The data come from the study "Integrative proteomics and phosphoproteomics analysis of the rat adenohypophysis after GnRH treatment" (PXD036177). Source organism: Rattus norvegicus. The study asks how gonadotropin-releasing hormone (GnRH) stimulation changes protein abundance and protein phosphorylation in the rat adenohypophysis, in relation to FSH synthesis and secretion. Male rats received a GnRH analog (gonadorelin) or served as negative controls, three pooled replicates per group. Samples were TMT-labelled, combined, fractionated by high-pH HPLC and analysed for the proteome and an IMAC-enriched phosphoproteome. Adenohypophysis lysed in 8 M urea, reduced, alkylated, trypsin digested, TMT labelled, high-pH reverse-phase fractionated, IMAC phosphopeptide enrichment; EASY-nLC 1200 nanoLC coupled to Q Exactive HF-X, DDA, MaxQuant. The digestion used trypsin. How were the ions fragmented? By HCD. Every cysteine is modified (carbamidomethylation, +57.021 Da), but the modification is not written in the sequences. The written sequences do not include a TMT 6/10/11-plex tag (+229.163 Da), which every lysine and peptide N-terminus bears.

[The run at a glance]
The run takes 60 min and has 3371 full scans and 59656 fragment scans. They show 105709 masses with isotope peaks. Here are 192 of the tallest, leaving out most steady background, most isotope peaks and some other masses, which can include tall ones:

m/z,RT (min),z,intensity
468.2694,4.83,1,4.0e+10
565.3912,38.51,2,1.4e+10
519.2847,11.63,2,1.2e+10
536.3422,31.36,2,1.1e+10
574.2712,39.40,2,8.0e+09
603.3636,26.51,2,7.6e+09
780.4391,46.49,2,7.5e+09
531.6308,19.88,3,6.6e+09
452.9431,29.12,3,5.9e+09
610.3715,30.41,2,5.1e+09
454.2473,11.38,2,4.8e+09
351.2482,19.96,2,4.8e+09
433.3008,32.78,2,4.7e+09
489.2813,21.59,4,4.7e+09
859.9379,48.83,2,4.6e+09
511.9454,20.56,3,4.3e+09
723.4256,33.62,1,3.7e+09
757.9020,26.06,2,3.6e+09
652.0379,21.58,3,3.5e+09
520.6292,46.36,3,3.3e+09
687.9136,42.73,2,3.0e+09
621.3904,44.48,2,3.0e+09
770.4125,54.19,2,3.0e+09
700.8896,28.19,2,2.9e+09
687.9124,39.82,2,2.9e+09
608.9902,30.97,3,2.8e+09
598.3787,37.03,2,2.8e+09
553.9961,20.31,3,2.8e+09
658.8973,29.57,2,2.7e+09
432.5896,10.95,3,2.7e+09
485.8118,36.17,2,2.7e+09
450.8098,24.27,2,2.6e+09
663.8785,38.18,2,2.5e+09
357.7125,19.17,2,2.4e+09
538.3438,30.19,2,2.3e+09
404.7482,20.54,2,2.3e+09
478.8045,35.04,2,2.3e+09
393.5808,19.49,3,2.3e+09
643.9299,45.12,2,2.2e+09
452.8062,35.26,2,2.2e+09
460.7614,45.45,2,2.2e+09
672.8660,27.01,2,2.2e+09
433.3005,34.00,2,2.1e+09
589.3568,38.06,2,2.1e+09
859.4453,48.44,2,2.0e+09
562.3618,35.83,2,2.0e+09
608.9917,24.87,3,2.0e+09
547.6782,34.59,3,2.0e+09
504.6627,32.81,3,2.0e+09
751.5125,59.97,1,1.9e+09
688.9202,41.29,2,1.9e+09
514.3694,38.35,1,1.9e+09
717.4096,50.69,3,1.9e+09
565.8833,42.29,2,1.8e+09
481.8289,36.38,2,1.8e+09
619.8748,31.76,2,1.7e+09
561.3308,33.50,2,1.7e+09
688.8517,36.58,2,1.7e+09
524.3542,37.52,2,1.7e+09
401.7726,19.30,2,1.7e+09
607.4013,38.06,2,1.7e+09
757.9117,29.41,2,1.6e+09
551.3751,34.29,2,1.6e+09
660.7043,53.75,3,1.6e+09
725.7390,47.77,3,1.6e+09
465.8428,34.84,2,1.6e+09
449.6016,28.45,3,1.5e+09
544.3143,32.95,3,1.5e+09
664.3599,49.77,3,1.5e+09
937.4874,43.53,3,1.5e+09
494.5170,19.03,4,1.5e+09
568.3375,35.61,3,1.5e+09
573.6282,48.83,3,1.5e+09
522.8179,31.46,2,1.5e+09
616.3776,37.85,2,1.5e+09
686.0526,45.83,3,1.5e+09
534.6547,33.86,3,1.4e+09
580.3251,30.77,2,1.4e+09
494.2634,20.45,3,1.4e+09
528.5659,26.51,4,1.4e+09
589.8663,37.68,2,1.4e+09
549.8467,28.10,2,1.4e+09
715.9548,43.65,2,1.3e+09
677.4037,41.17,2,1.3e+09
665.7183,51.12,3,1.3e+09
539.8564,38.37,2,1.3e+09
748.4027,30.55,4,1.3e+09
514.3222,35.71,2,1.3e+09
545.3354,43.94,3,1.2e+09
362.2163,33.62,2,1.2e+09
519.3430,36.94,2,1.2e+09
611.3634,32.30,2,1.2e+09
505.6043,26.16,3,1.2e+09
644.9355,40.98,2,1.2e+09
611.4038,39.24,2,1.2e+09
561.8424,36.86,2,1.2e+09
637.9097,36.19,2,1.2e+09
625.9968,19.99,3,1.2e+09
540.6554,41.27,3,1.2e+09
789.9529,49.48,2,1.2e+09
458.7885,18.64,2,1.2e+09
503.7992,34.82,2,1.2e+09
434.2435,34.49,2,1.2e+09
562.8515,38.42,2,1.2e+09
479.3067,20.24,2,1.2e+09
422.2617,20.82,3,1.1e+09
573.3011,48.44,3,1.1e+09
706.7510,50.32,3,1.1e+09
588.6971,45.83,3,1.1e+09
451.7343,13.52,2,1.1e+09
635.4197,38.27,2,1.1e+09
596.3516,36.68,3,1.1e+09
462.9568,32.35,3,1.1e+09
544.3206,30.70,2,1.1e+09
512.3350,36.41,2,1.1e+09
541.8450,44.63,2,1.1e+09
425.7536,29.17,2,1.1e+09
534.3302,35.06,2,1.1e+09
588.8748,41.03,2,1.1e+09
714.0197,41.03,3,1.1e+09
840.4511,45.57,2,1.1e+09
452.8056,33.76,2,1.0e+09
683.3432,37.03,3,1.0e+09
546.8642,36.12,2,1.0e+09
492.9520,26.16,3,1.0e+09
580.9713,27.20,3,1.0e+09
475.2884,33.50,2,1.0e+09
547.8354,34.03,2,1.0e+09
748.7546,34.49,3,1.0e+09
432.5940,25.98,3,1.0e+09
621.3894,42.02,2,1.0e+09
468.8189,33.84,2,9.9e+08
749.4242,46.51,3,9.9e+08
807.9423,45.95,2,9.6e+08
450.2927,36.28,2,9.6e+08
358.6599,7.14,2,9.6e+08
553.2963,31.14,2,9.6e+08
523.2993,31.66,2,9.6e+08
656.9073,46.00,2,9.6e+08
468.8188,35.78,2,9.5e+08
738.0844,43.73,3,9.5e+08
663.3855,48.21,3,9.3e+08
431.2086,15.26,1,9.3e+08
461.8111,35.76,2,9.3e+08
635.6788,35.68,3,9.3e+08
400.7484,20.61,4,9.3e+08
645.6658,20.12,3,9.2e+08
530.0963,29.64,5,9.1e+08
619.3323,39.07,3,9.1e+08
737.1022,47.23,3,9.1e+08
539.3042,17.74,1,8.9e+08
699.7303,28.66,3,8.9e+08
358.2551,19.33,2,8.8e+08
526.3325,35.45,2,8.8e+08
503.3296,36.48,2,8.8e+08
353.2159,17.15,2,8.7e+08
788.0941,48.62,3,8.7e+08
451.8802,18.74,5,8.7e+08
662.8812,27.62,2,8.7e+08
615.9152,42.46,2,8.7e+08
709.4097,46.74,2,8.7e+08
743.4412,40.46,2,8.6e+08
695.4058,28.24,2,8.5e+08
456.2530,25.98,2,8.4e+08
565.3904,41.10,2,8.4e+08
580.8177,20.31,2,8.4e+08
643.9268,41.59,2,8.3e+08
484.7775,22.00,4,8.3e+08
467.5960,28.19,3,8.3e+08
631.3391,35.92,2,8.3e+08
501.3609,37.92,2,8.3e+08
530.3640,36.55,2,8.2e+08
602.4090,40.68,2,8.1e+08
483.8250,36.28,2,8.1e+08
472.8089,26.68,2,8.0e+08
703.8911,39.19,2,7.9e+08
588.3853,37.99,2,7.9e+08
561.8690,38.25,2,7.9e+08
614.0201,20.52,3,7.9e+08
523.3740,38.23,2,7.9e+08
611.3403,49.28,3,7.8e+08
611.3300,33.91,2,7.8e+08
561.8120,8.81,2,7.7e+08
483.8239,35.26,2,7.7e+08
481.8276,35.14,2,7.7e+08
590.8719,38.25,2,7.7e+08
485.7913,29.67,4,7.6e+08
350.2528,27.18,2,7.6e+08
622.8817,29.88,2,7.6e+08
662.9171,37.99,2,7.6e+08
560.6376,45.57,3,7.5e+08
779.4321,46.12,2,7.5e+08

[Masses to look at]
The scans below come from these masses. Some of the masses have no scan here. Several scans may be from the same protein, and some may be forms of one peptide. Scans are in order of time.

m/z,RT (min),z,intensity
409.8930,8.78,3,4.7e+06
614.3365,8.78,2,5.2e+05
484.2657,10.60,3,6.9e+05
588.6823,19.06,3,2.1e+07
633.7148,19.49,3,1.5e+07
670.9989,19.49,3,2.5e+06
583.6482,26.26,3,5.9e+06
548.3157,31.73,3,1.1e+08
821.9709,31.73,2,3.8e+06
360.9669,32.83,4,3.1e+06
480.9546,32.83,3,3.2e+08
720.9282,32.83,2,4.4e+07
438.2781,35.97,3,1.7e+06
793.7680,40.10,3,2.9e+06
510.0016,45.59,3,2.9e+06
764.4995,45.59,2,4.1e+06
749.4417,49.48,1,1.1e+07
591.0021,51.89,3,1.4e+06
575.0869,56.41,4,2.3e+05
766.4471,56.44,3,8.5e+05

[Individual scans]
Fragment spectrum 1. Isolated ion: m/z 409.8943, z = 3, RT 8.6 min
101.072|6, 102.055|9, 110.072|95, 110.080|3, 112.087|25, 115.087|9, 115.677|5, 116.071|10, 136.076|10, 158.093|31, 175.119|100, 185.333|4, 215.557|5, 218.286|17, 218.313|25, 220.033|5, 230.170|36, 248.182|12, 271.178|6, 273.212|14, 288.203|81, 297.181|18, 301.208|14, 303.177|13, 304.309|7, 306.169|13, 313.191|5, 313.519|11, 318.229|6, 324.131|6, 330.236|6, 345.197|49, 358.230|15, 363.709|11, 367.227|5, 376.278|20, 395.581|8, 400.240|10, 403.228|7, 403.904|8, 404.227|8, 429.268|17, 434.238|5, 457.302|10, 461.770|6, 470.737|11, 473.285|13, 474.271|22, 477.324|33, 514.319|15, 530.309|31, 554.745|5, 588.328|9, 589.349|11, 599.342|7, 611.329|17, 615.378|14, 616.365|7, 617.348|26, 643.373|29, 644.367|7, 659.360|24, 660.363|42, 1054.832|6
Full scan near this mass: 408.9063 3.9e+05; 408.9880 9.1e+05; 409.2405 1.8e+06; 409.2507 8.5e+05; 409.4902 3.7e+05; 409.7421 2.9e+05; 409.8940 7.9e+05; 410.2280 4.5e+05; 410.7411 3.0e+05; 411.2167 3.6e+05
Match: AQTSHAN[+0.9840]LR [99%]
From: Ribosome-binding protein 1 (Rrbp1, F1M853)
Ion assignments: y1 at 175.119, y2 at 288.203, y3 at 403.228, y4 at 474.271, y5 at 611.329, y5++ at 306.169, b1 at 301.208, b2 at 429.268, b3 at 530.309, b4 at 617.348, b7++ at 470.737, y1-NH3 at 158.093, y2-NH3 at 271.178, b4-H2O at 599.342, a1 at 273.212, a4 at 589.349, int(HAN[+0.9840]) at 324.131, immonium Q at 101.072, immonium H at 110.072, immonium R-NH3 at 112.087, tag ion at 230.170

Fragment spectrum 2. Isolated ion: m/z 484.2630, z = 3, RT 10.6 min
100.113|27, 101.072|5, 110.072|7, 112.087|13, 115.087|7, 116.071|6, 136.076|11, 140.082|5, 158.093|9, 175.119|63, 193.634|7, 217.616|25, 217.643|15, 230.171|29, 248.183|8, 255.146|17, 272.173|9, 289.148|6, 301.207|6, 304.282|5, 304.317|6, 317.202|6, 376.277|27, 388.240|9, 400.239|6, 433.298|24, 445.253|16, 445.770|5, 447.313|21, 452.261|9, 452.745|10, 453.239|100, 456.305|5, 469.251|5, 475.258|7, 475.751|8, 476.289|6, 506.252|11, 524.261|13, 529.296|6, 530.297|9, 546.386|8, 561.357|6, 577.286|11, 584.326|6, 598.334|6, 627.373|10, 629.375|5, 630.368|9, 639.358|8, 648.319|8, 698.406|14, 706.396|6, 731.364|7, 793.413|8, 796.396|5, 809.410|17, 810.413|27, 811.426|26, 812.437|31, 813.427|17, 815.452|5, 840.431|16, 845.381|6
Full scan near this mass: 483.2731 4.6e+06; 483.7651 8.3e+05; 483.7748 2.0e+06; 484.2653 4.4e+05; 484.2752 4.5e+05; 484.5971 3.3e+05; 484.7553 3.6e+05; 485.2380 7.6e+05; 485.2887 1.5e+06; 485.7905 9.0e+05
Match: M[+15.9949]EAAQNQGK [90%]
From: Ribosome-binding protein 1 (Rrbp1, F1M853)
Ion assignments: y1 at 376.277, y2 at 433.298, y3 at 561.357, b2 at 506.252, b3 at 577.286, b4 at 648.319, b4-CH4SO at 584.326, immonium Q at 101.072, tag ion at 230.171

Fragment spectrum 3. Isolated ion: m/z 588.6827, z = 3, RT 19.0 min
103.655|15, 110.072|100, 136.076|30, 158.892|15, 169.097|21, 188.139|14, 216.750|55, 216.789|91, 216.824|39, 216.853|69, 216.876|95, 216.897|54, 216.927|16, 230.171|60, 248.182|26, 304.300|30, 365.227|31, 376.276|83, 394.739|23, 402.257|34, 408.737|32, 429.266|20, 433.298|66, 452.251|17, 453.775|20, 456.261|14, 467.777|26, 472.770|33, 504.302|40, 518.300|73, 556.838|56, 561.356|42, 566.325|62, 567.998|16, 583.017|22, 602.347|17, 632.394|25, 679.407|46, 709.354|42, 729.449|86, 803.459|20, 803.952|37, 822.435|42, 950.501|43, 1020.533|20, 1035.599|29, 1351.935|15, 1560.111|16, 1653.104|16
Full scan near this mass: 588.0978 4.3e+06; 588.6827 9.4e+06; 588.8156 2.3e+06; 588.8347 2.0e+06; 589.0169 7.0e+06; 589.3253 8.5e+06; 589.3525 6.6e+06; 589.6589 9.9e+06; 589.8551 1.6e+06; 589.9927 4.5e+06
Match: KSEMTPAQGK [99%]
From: Ribosome-binding protein 1 (Rrbp1, F1M853)
Ion assignments: y1 at 376.276, y2 at 433.298, y3 at 561.356, y4 at 632.394, y5 at 729.449, y5++ at 365.227, b3++ at 402.257, b4++ at 467.777, b5 at 1035.599, b5++ at 518.300, b7++ at 602.347, tag ion at 230.171

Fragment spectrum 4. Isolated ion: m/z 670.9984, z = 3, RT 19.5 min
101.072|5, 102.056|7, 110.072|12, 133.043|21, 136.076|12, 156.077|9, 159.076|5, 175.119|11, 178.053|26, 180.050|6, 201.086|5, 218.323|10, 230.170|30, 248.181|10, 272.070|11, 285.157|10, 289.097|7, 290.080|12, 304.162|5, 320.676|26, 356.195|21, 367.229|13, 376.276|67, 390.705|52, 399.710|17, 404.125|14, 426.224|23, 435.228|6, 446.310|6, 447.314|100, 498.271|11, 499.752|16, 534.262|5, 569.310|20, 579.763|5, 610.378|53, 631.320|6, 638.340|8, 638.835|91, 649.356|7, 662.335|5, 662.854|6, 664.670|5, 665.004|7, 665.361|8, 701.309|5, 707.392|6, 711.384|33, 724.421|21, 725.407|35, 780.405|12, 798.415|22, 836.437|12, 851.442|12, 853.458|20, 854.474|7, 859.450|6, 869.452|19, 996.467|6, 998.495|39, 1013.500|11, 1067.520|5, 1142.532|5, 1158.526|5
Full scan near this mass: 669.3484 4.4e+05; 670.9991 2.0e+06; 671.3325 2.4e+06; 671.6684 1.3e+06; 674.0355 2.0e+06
Match: HMAAASAECQN[+0.9840]YAK [85%] / HMAAASAECQ[+0.9840]NYAK [10%]
From: Ribosome-binding protein 1 (Rrbp1, F1M853)
Ion assignments (top candidate): y1 at 376.276, y2 at 447.314, y3 at 610.378, y4 at 725.407, y5 at 853.458, y6 at 1013.500, y7 at 1142.532, b1 at 367.229, b2 at 498.271, b3 at 569.310, b3++ at 285.157, b4++ at 320.676, b5 at 711.384, b5++ at 356.195, b6 at 798.415, b6++ at 399.710, b7 at 869.452, b7++ at 435.228, b8 at 998.495, b8++ at 499.752, b9 at 1158.526, b9++ at 579.763, b11++ at 701.309, y4-H2O at 707.392, y5-NH3 at 836.437, y6-NH3 at 996.467, b6-H2O at 780.405, b6-H2O++ at 390.705, b7-H2O at 851.442, b7-H2O++ at 426.224, int(AS) at 159.076, int(AE) at 201.086, int(EC-H2O) at 272.070, int(CQ) at 289.097, int(EC) at 290.080, int(CQN[+0.9840]) at 404.125, immonium Q at 101.072, immonium E at 102.056, immonium H at 110.072, immonium C(cam) at 133.043, immonium Y at 136.076, tag ion at 230.170

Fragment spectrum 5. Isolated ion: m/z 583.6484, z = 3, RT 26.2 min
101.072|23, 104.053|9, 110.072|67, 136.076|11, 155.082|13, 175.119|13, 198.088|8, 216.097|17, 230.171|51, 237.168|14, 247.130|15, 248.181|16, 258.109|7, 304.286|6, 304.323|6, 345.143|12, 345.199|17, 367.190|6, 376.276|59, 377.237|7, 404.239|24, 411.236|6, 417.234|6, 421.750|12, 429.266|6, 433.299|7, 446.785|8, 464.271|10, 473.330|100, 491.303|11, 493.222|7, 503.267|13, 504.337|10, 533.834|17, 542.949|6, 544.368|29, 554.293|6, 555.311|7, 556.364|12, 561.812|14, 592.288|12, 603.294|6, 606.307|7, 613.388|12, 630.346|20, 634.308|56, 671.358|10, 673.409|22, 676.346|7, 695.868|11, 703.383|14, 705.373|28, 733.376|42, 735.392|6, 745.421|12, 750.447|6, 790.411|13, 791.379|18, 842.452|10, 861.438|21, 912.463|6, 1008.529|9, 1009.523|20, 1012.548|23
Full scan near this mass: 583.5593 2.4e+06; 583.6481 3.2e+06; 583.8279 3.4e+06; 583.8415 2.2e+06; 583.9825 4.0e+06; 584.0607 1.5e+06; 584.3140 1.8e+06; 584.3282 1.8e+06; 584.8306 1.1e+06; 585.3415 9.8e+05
Match: N[+0.9840]ASMVQSQEAPK [99%]
From: Ribosome-binding protein 1 (Rrbp1, F1M853)
Ion assignments: y1 at 376.276, y2 at 473.330, y2++ at 237.168, y3 at 544.368, y4 at 673.409, b1 at 345.199, b3 at 503.267, b4 at 634.308, b5 at 733.376, b6 at 861.438, int(SQE) at 345.143, immonium Q at 101.072, immonium M at 104.053, tag ion at 230.171

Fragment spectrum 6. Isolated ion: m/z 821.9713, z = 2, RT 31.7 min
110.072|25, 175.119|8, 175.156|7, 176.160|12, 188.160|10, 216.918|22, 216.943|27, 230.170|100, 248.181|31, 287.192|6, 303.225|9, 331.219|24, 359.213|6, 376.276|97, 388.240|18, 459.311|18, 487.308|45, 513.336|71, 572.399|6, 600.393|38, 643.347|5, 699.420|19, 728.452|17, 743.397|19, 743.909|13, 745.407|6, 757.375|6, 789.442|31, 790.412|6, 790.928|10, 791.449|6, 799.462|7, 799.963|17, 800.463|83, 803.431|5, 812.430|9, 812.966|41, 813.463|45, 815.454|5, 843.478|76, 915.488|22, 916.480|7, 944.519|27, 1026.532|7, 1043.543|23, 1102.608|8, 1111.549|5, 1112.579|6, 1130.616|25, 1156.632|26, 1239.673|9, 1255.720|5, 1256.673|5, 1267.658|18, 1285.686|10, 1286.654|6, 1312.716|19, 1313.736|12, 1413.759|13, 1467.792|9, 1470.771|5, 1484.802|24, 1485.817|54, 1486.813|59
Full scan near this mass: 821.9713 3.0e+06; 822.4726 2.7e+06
Match: TGVIQDTWHK [99%]
From: Ribosome-binding protein 1 (Rrbp1, F1M853)
Ion assignments: y1 at 376.276, y2 at 513.336, y3 at 699.420, y4 at 800.463, y5 at 915.488, y6 at 1043.543, y7 at 1156.632, y9 at 1312.716, b1 at 331.219, b2 at 388.240, b3 at 487.308, b4 at 600.393, b5 at 728.452, b6 at 843.478, b7 at 944.519, b8 at 1130.616, b9 at 1267.658, y6-NH3 at 1026.532, a1 at 303.225, a3 at 459.311, a4 at 572.399, a8 at 1102.608, a9 at 1239.673, parent-H2O++ at 812.966, parent-NH3++ at 813.463, immonium H at 110.072, tag ion at 230.170

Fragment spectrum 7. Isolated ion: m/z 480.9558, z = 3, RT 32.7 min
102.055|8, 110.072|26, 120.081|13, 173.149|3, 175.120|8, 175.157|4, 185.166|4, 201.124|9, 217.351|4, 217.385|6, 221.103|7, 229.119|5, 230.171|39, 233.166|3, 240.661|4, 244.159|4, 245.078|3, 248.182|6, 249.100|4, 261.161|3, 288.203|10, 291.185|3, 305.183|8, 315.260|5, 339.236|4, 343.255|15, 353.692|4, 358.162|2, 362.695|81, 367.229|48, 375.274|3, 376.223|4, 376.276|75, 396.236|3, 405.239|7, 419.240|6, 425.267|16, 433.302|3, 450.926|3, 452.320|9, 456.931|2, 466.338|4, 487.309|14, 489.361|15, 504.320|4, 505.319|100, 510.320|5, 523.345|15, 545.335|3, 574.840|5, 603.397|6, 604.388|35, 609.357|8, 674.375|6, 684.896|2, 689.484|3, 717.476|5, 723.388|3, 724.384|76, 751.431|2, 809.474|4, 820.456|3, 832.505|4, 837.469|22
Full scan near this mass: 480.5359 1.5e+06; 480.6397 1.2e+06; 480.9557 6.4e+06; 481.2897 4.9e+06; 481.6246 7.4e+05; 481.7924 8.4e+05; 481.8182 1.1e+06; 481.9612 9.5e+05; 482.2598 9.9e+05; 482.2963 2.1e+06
Match: HLEDLVEK [99%]
From: Ribosome-binding protein 1 (Rrbp1, F1M853)
Ion assignments: y1 at 376.276, y2 at 505.319, y3 at 604.388, y4 at 717.476, y5 at 832.505, b1 at 367.229, b2++ at 240.661, b3 at 609.357, b3++ at 305.183, b4 at 724.384, b4++ at 362.695, b5 at 837.469, b5++ at 419.240, y2-H2O at 487.309, y2-H2O++ at 244.159, b4-H2O++ at 353.692, a1 at 339.236, a2 at 452.320, a5 at 809.474, int(DL-CO) at 201.124, int(DL) at 229.119, int(ED) at 245.078, int(LED) at 358.162, immonium E at 102.055, immonium H at 110.072, tag ion at 230.171

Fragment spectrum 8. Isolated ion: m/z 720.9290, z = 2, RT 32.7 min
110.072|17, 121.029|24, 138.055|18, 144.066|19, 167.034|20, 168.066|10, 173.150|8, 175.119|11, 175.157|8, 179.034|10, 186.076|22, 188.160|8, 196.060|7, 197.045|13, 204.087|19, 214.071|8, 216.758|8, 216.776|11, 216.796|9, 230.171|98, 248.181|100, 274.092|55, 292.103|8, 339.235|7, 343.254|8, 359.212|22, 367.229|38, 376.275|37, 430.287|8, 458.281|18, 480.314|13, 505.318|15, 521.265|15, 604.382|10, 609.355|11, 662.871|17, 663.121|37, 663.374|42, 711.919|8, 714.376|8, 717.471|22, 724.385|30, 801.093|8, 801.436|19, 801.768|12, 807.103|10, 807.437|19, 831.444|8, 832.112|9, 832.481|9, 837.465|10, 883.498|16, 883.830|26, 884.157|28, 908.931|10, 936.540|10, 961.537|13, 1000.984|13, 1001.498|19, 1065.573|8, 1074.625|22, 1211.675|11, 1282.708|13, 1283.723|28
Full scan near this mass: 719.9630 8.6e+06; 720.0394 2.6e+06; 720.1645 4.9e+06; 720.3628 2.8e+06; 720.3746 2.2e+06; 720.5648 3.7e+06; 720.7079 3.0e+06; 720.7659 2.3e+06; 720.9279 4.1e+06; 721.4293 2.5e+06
The same neutral mass as scan 7, in a different charge state and at about the same time. Shared peaks include scan 7's b1, b3, b4, b5, y1, y2, y3 and y4.
Match: HLEDLVEK [99%]
From: Ribosome-binding protein 1 (Rrbp1, F1M853)
Ion assignments: y1 at 376.275, y2 at 505.318, y3 at 604.382, y4 at 717.471, y6 at 961.537, y7 at 1074.625, b1 at 367.229, b2 at 480.314, b3 at 609.355, b4 at 724.385, b5 at 837.465, b6 at 936.540, b7 at 1065.573, a1 at 339.235, parent-H2O++ at 711.919, immonium H at 110.072, tag ion at 230.171

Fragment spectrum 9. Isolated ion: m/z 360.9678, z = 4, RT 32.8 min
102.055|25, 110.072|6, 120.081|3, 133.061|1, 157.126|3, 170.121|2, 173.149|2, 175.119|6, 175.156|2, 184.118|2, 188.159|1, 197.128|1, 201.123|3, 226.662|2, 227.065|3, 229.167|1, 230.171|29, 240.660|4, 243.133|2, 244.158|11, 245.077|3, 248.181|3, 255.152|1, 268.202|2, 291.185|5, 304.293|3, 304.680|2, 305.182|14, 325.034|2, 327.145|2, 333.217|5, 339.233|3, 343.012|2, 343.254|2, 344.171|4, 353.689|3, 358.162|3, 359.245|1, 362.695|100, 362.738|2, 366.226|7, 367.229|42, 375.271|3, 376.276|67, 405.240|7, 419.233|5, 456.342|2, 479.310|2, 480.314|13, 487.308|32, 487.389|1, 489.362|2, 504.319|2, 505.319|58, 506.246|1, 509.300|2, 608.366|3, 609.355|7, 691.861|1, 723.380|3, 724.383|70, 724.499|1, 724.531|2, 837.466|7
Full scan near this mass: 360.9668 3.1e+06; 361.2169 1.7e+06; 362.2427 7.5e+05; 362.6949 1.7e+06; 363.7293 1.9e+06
Same neutral mass as scan 8, at another charge and at about the same time. Shared peaks include scan 8's b1, b2, b3, b4, b5, y1 and y2.
Match: HLEDLVEK [99%]
From: Ribosome-binding protein 1 (Rrbp1, F1M853)
Ion assignments: y1 at 376.276, y2 at 505.319, b1 at 367.229, b1++ at 184.118, b2 at 480.314, b2++ at 240.660, b3 at 609.355, b3++ at 305.182, b4 at 724.383, b4++ at 362.695, b5 at 837.466, b5++ at 419.233, y2-H2O at 487.308, y2-H2O++ at 244.158, b4-H2O++ at 353.689, a1 at 339.233, int(ED-H2O) at 227.065, int(LE) at 243.133, int(ED) at 245.077, int(LED) at 358.162, immonium E at 102.055, immonium H at 110.072, tag ion at 230.171

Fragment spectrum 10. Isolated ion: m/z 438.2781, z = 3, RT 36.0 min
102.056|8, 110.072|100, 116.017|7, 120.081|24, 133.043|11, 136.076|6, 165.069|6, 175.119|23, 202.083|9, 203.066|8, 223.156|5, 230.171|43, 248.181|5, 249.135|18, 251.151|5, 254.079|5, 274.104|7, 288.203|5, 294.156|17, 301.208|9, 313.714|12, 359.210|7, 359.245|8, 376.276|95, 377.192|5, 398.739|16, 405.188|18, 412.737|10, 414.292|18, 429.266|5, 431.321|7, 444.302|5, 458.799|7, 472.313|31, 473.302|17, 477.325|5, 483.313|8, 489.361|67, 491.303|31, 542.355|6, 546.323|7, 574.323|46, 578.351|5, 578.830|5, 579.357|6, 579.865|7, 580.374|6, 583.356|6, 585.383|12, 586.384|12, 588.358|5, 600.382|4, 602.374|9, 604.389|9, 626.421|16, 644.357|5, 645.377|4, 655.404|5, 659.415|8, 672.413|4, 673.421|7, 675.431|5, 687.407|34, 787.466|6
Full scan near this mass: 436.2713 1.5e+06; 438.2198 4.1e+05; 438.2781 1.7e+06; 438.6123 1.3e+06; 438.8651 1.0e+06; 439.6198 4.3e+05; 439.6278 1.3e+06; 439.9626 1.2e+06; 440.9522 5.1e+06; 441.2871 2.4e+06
Match: ALCLHLK [99%]
From: ubiquitinyl hydrolase 1 (Usp3, A0ABK0M1L0)
Ion assignments: y1 at 376.276, y2 at 489.361, y3 at 626.421, y3++ at 313.714, b1 at 301.208, b2 at 414.292, b3 at 574.323, b4 at 687.407, b5++ at 412.737, a3 at 546.323, a4 at 659.415, int(LH-CO) at 223.156, int(LH) at 251.151, immonium H at 110.072, immonium C(cam) at 133.043, tag ion at 230.171

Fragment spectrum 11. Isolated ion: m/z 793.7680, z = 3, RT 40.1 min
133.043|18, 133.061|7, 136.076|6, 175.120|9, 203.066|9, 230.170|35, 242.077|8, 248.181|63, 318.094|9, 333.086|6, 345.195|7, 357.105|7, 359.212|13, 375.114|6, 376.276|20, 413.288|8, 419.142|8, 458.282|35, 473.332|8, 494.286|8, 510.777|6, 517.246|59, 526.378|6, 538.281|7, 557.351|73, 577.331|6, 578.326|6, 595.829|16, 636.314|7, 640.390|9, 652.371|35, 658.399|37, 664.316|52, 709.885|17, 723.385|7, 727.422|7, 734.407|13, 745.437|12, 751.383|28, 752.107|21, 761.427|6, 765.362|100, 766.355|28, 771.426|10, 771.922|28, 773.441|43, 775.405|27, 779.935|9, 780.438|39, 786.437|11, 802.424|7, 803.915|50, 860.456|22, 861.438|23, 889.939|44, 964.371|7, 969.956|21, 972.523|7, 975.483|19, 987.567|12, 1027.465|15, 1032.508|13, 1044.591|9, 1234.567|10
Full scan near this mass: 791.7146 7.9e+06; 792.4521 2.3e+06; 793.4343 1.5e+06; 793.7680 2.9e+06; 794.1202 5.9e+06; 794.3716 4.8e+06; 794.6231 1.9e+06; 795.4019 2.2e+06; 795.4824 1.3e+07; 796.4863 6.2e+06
Match: PTRHIREQLAQETGLNMR [20%] / LMATQM[+15.9949]TAAGLGPGVEQTK isolated at M+1 [20%]
Ion assignments (top candidate): y1 at 175.120, b11++ at 780.438, y15-NH3++ at 889.939, tag ion at 230.170

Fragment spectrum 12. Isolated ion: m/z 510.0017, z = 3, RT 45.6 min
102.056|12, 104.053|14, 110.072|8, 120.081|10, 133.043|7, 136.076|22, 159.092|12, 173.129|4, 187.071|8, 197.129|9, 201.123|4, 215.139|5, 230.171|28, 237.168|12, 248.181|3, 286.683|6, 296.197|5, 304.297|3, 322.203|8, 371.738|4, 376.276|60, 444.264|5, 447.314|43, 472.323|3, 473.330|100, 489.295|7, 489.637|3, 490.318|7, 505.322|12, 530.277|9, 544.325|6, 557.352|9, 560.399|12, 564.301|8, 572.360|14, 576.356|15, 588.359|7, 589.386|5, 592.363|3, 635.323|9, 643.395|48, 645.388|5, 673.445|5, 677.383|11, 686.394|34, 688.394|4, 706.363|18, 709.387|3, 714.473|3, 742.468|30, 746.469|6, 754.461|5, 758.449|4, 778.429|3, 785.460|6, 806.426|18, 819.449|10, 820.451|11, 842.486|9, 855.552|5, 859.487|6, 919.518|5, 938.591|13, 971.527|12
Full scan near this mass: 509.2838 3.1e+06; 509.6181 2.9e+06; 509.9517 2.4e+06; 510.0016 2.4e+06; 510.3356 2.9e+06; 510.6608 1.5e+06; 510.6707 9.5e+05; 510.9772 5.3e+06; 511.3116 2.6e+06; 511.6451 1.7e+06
Match: TIQAVLTVPK [99%]
From: Alpha-2 antiplasmin (Serpinf1, Q68G45)
Ion assignments: y1 at 376.276, y2 at 473.330, y2++ at 237.168, y4 at 673.445, b3 at 572.360, b4 at 643.395, b5 at 742.468, b6 at 855.552, b7-H2O at 938.591, a5 at 714.473, tag ion at 230.171
Looks chimeric with: DVLEVGELAK (3+, m/z 510.98): b2 at 444.264, y2 at 447.314, b3 at 557.352, y3 at 560.399, b4 at 686.394, b5 at 785.460, b6 at 842.486, b7 at 971.527

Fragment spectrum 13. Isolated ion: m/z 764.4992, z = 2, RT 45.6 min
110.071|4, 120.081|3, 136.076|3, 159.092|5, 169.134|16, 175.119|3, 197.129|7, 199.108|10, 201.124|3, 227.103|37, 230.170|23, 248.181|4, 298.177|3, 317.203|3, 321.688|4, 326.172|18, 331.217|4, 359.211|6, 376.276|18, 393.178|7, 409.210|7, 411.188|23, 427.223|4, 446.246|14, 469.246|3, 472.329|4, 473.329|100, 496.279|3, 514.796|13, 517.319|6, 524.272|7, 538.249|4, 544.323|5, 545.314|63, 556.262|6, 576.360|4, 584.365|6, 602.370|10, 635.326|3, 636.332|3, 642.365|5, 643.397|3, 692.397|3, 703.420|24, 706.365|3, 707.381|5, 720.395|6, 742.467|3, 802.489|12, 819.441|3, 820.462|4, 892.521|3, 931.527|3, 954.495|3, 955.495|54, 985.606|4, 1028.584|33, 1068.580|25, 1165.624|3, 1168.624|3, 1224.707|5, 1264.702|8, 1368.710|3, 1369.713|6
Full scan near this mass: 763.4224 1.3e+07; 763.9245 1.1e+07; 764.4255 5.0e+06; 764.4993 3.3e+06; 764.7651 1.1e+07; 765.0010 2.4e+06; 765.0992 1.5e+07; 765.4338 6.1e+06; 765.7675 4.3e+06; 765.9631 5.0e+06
The same neutral mass as scan 12, in a different charge state and at about the same time. The peaks in common include scan 12's b4, b5, y1 and y2.
Match: TIQAVLTVPK [98%]
From: Alpha-2 antiplasmin (Serpinf1, Q68G45)
Ion assignments: y1 at 376.276, y2 at 473.329, b1 at 331.217, b4 at 643.397, b5 at 742.467, tag ion at 230.170
Looks chimeric with: EFEALMAEK (2+, m/z 763.42): y3 at 576.360, b3 at 635.326, b4 at 706.365, b5 at 819.441

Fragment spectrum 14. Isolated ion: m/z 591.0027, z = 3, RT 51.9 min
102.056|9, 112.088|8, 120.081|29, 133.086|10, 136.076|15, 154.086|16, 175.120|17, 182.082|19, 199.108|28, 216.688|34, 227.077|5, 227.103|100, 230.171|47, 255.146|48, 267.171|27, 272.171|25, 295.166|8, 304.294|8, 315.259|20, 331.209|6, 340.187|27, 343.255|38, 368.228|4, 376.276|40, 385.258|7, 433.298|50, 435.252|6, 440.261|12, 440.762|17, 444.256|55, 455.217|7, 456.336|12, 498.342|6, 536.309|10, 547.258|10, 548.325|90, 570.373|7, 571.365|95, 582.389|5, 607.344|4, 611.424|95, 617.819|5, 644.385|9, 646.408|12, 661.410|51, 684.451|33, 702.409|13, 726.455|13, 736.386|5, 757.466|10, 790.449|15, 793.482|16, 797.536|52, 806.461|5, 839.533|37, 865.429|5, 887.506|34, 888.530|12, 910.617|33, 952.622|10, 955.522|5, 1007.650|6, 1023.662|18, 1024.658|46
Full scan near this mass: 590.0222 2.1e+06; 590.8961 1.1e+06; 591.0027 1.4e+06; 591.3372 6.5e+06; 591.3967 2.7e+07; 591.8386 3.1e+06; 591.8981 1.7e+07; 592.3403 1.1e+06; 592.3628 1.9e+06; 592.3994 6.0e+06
Match: FVIGFIEEACK [90%]
From: Symplekin scaffold protein (Sympk, A0A0G2K1E5)
Ion assignments: y1 at 376.276, y2 at 536.309, y3 at 607.344, y4 at 736.386, y5 at 865.429, b4 at 646.408, b5 at 793.482, immonium E at 102.056, immonium F at 120.081, tag ion at 230.171
Looks chimeric with: IIDLIIPR (2+, m/z 591.40): y1 at 175.120, y2 at 272.171, y3 at 385.258, b2 at 456.336, y4 at 498.342, b3 at 571.365, y5 at 611.424, b4 at 684.451, y6 at 726.455, b5 at 797.536, y7 at 839.533, b6 at 910.617

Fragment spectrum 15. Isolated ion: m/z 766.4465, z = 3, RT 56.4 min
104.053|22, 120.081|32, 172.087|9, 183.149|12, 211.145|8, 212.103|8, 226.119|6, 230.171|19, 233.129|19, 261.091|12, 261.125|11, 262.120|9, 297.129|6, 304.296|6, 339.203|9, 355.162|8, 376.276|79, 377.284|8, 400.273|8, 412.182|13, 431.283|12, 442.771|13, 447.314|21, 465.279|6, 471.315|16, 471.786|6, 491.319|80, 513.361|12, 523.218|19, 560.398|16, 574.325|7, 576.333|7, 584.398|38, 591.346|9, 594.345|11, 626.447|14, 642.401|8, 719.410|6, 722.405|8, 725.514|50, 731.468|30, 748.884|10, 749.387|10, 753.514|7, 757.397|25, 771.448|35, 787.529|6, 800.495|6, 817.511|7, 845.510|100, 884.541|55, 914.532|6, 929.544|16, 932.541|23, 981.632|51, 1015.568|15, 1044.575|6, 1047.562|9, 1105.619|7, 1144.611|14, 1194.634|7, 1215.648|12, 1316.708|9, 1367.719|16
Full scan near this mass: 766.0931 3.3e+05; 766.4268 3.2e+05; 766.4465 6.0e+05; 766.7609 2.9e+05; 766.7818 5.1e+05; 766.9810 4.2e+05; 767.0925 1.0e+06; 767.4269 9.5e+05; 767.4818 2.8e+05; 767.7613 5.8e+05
Match: AVLEELMEATPPNLLAK [99%]
From: Serine/threonine-protein kinase SMG1 (Smg1, A0A8I6GK52)
Ion assignments: y1 at 376.276, y2 at 447.314, y3 at 560.398, y5 at 787.529, y7 at 981.632, y7++ at 491.319, b2 at 400.273, b3 at 513.361, b4 at 642.401, b5 at 771.448, b6 at 884.541, b7 at 1015.568, b8 at 1144.611, b9 at 1215.648, b10 at 1316.708, immonium M at 104.053, tag ion at 230.171

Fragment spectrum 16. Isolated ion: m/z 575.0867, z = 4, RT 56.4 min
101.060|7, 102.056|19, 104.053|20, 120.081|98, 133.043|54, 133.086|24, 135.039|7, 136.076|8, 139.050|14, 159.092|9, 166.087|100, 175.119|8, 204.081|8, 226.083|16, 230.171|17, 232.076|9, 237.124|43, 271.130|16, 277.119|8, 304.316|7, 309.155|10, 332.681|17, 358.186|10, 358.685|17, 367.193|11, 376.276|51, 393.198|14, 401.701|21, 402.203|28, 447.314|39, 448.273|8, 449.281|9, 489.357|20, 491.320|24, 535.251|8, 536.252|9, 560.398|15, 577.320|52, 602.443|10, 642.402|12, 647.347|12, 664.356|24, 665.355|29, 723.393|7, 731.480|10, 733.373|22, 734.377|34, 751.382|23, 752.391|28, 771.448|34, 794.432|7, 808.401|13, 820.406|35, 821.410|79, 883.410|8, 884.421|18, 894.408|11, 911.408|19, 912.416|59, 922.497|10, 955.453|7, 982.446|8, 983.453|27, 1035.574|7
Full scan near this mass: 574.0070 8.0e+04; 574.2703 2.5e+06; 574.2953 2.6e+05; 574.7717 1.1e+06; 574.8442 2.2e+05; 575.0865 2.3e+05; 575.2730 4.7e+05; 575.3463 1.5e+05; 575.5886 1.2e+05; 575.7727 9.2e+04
The same neutral mass as scan 15, in a different charge state and at about the same time. Shared peaks include that scan's b4, b5, y1, y2, y3 and y7++.
Match: AVLEELMEATPPNLLAK [90%]
From: Serine/threonine-protein kinase SMG1 (Smg1, A0A8I6GK52)
Ion assignments: y1 at 376.276, y2 at 447.314, y3 at 560.398, y7++ at 491.320, b4 at 642.402, b5 at 771.448, immonium E at 102.056, immonium M at 104.053, tag ion at 230.171
Looks chimeric with: FAESSCAF (2+, m/z 574.27): y1 at 166.087, y2 at 237.124, b2 at 448.273, b3 at 577.320, b4 at 664.356, b5 at 751.382, b7 at 982.446

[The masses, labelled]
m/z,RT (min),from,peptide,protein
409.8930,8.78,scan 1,AQTSHAN[+0.9840]LR,Rrbp1
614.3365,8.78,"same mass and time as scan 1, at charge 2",AQTSHAN[+0.9840]LR,Rrbp1
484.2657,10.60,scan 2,M[+15.9949]EAAQNQGK,Rrbp1
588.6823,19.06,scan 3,KSEMTPAQGK,Rrbp1
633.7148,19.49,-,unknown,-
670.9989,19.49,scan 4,HMAAASAECQN[+0.9840]YAK (site uncertain),Rrbp1
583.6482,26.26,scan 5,N[+0.9840]ASMVQSQEAPK,Rrbp1
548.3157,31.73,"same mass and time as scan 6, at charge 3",TGVIQDTWHK,Rrbp1
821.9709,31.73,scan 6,TGVIQDTWHK,Rrbp1
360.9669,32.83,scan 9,HLEDLVEK,Rrbp1
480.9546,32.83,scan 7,HLEDLVEK,Rrbp1
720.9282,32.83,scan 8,HLEDLVEK,Rrbp1
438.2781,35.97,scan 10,ALCLHLK,Usp3
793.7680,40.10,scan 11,PTRHIREQLAQETGLNMR (only a guess),-
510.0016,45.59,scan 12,TIQAVLTVPK,Serpinf1
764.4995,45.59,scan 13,TIQAVLTVPK,Serpinf1
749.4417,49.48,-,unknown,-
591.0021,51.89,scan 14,FVIGFIEEACK,Sympk
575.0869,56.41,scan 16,AVLEELMEATPPNLLAK,Smg1
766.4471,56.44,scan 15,AVLEELMEATPPNLLAK,Smg1

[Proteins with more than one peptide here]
- Scans 1, 2, 3, 4, 5, 6, 7, 8 and 9: 7 peptides of Ribosome-binding protein 1 (Rrbp1, F1M853). These scans cover residues 542-550, 651-672, 728-737, 944-952, 1223-1230 and 1255-1268 of its 1453 residues.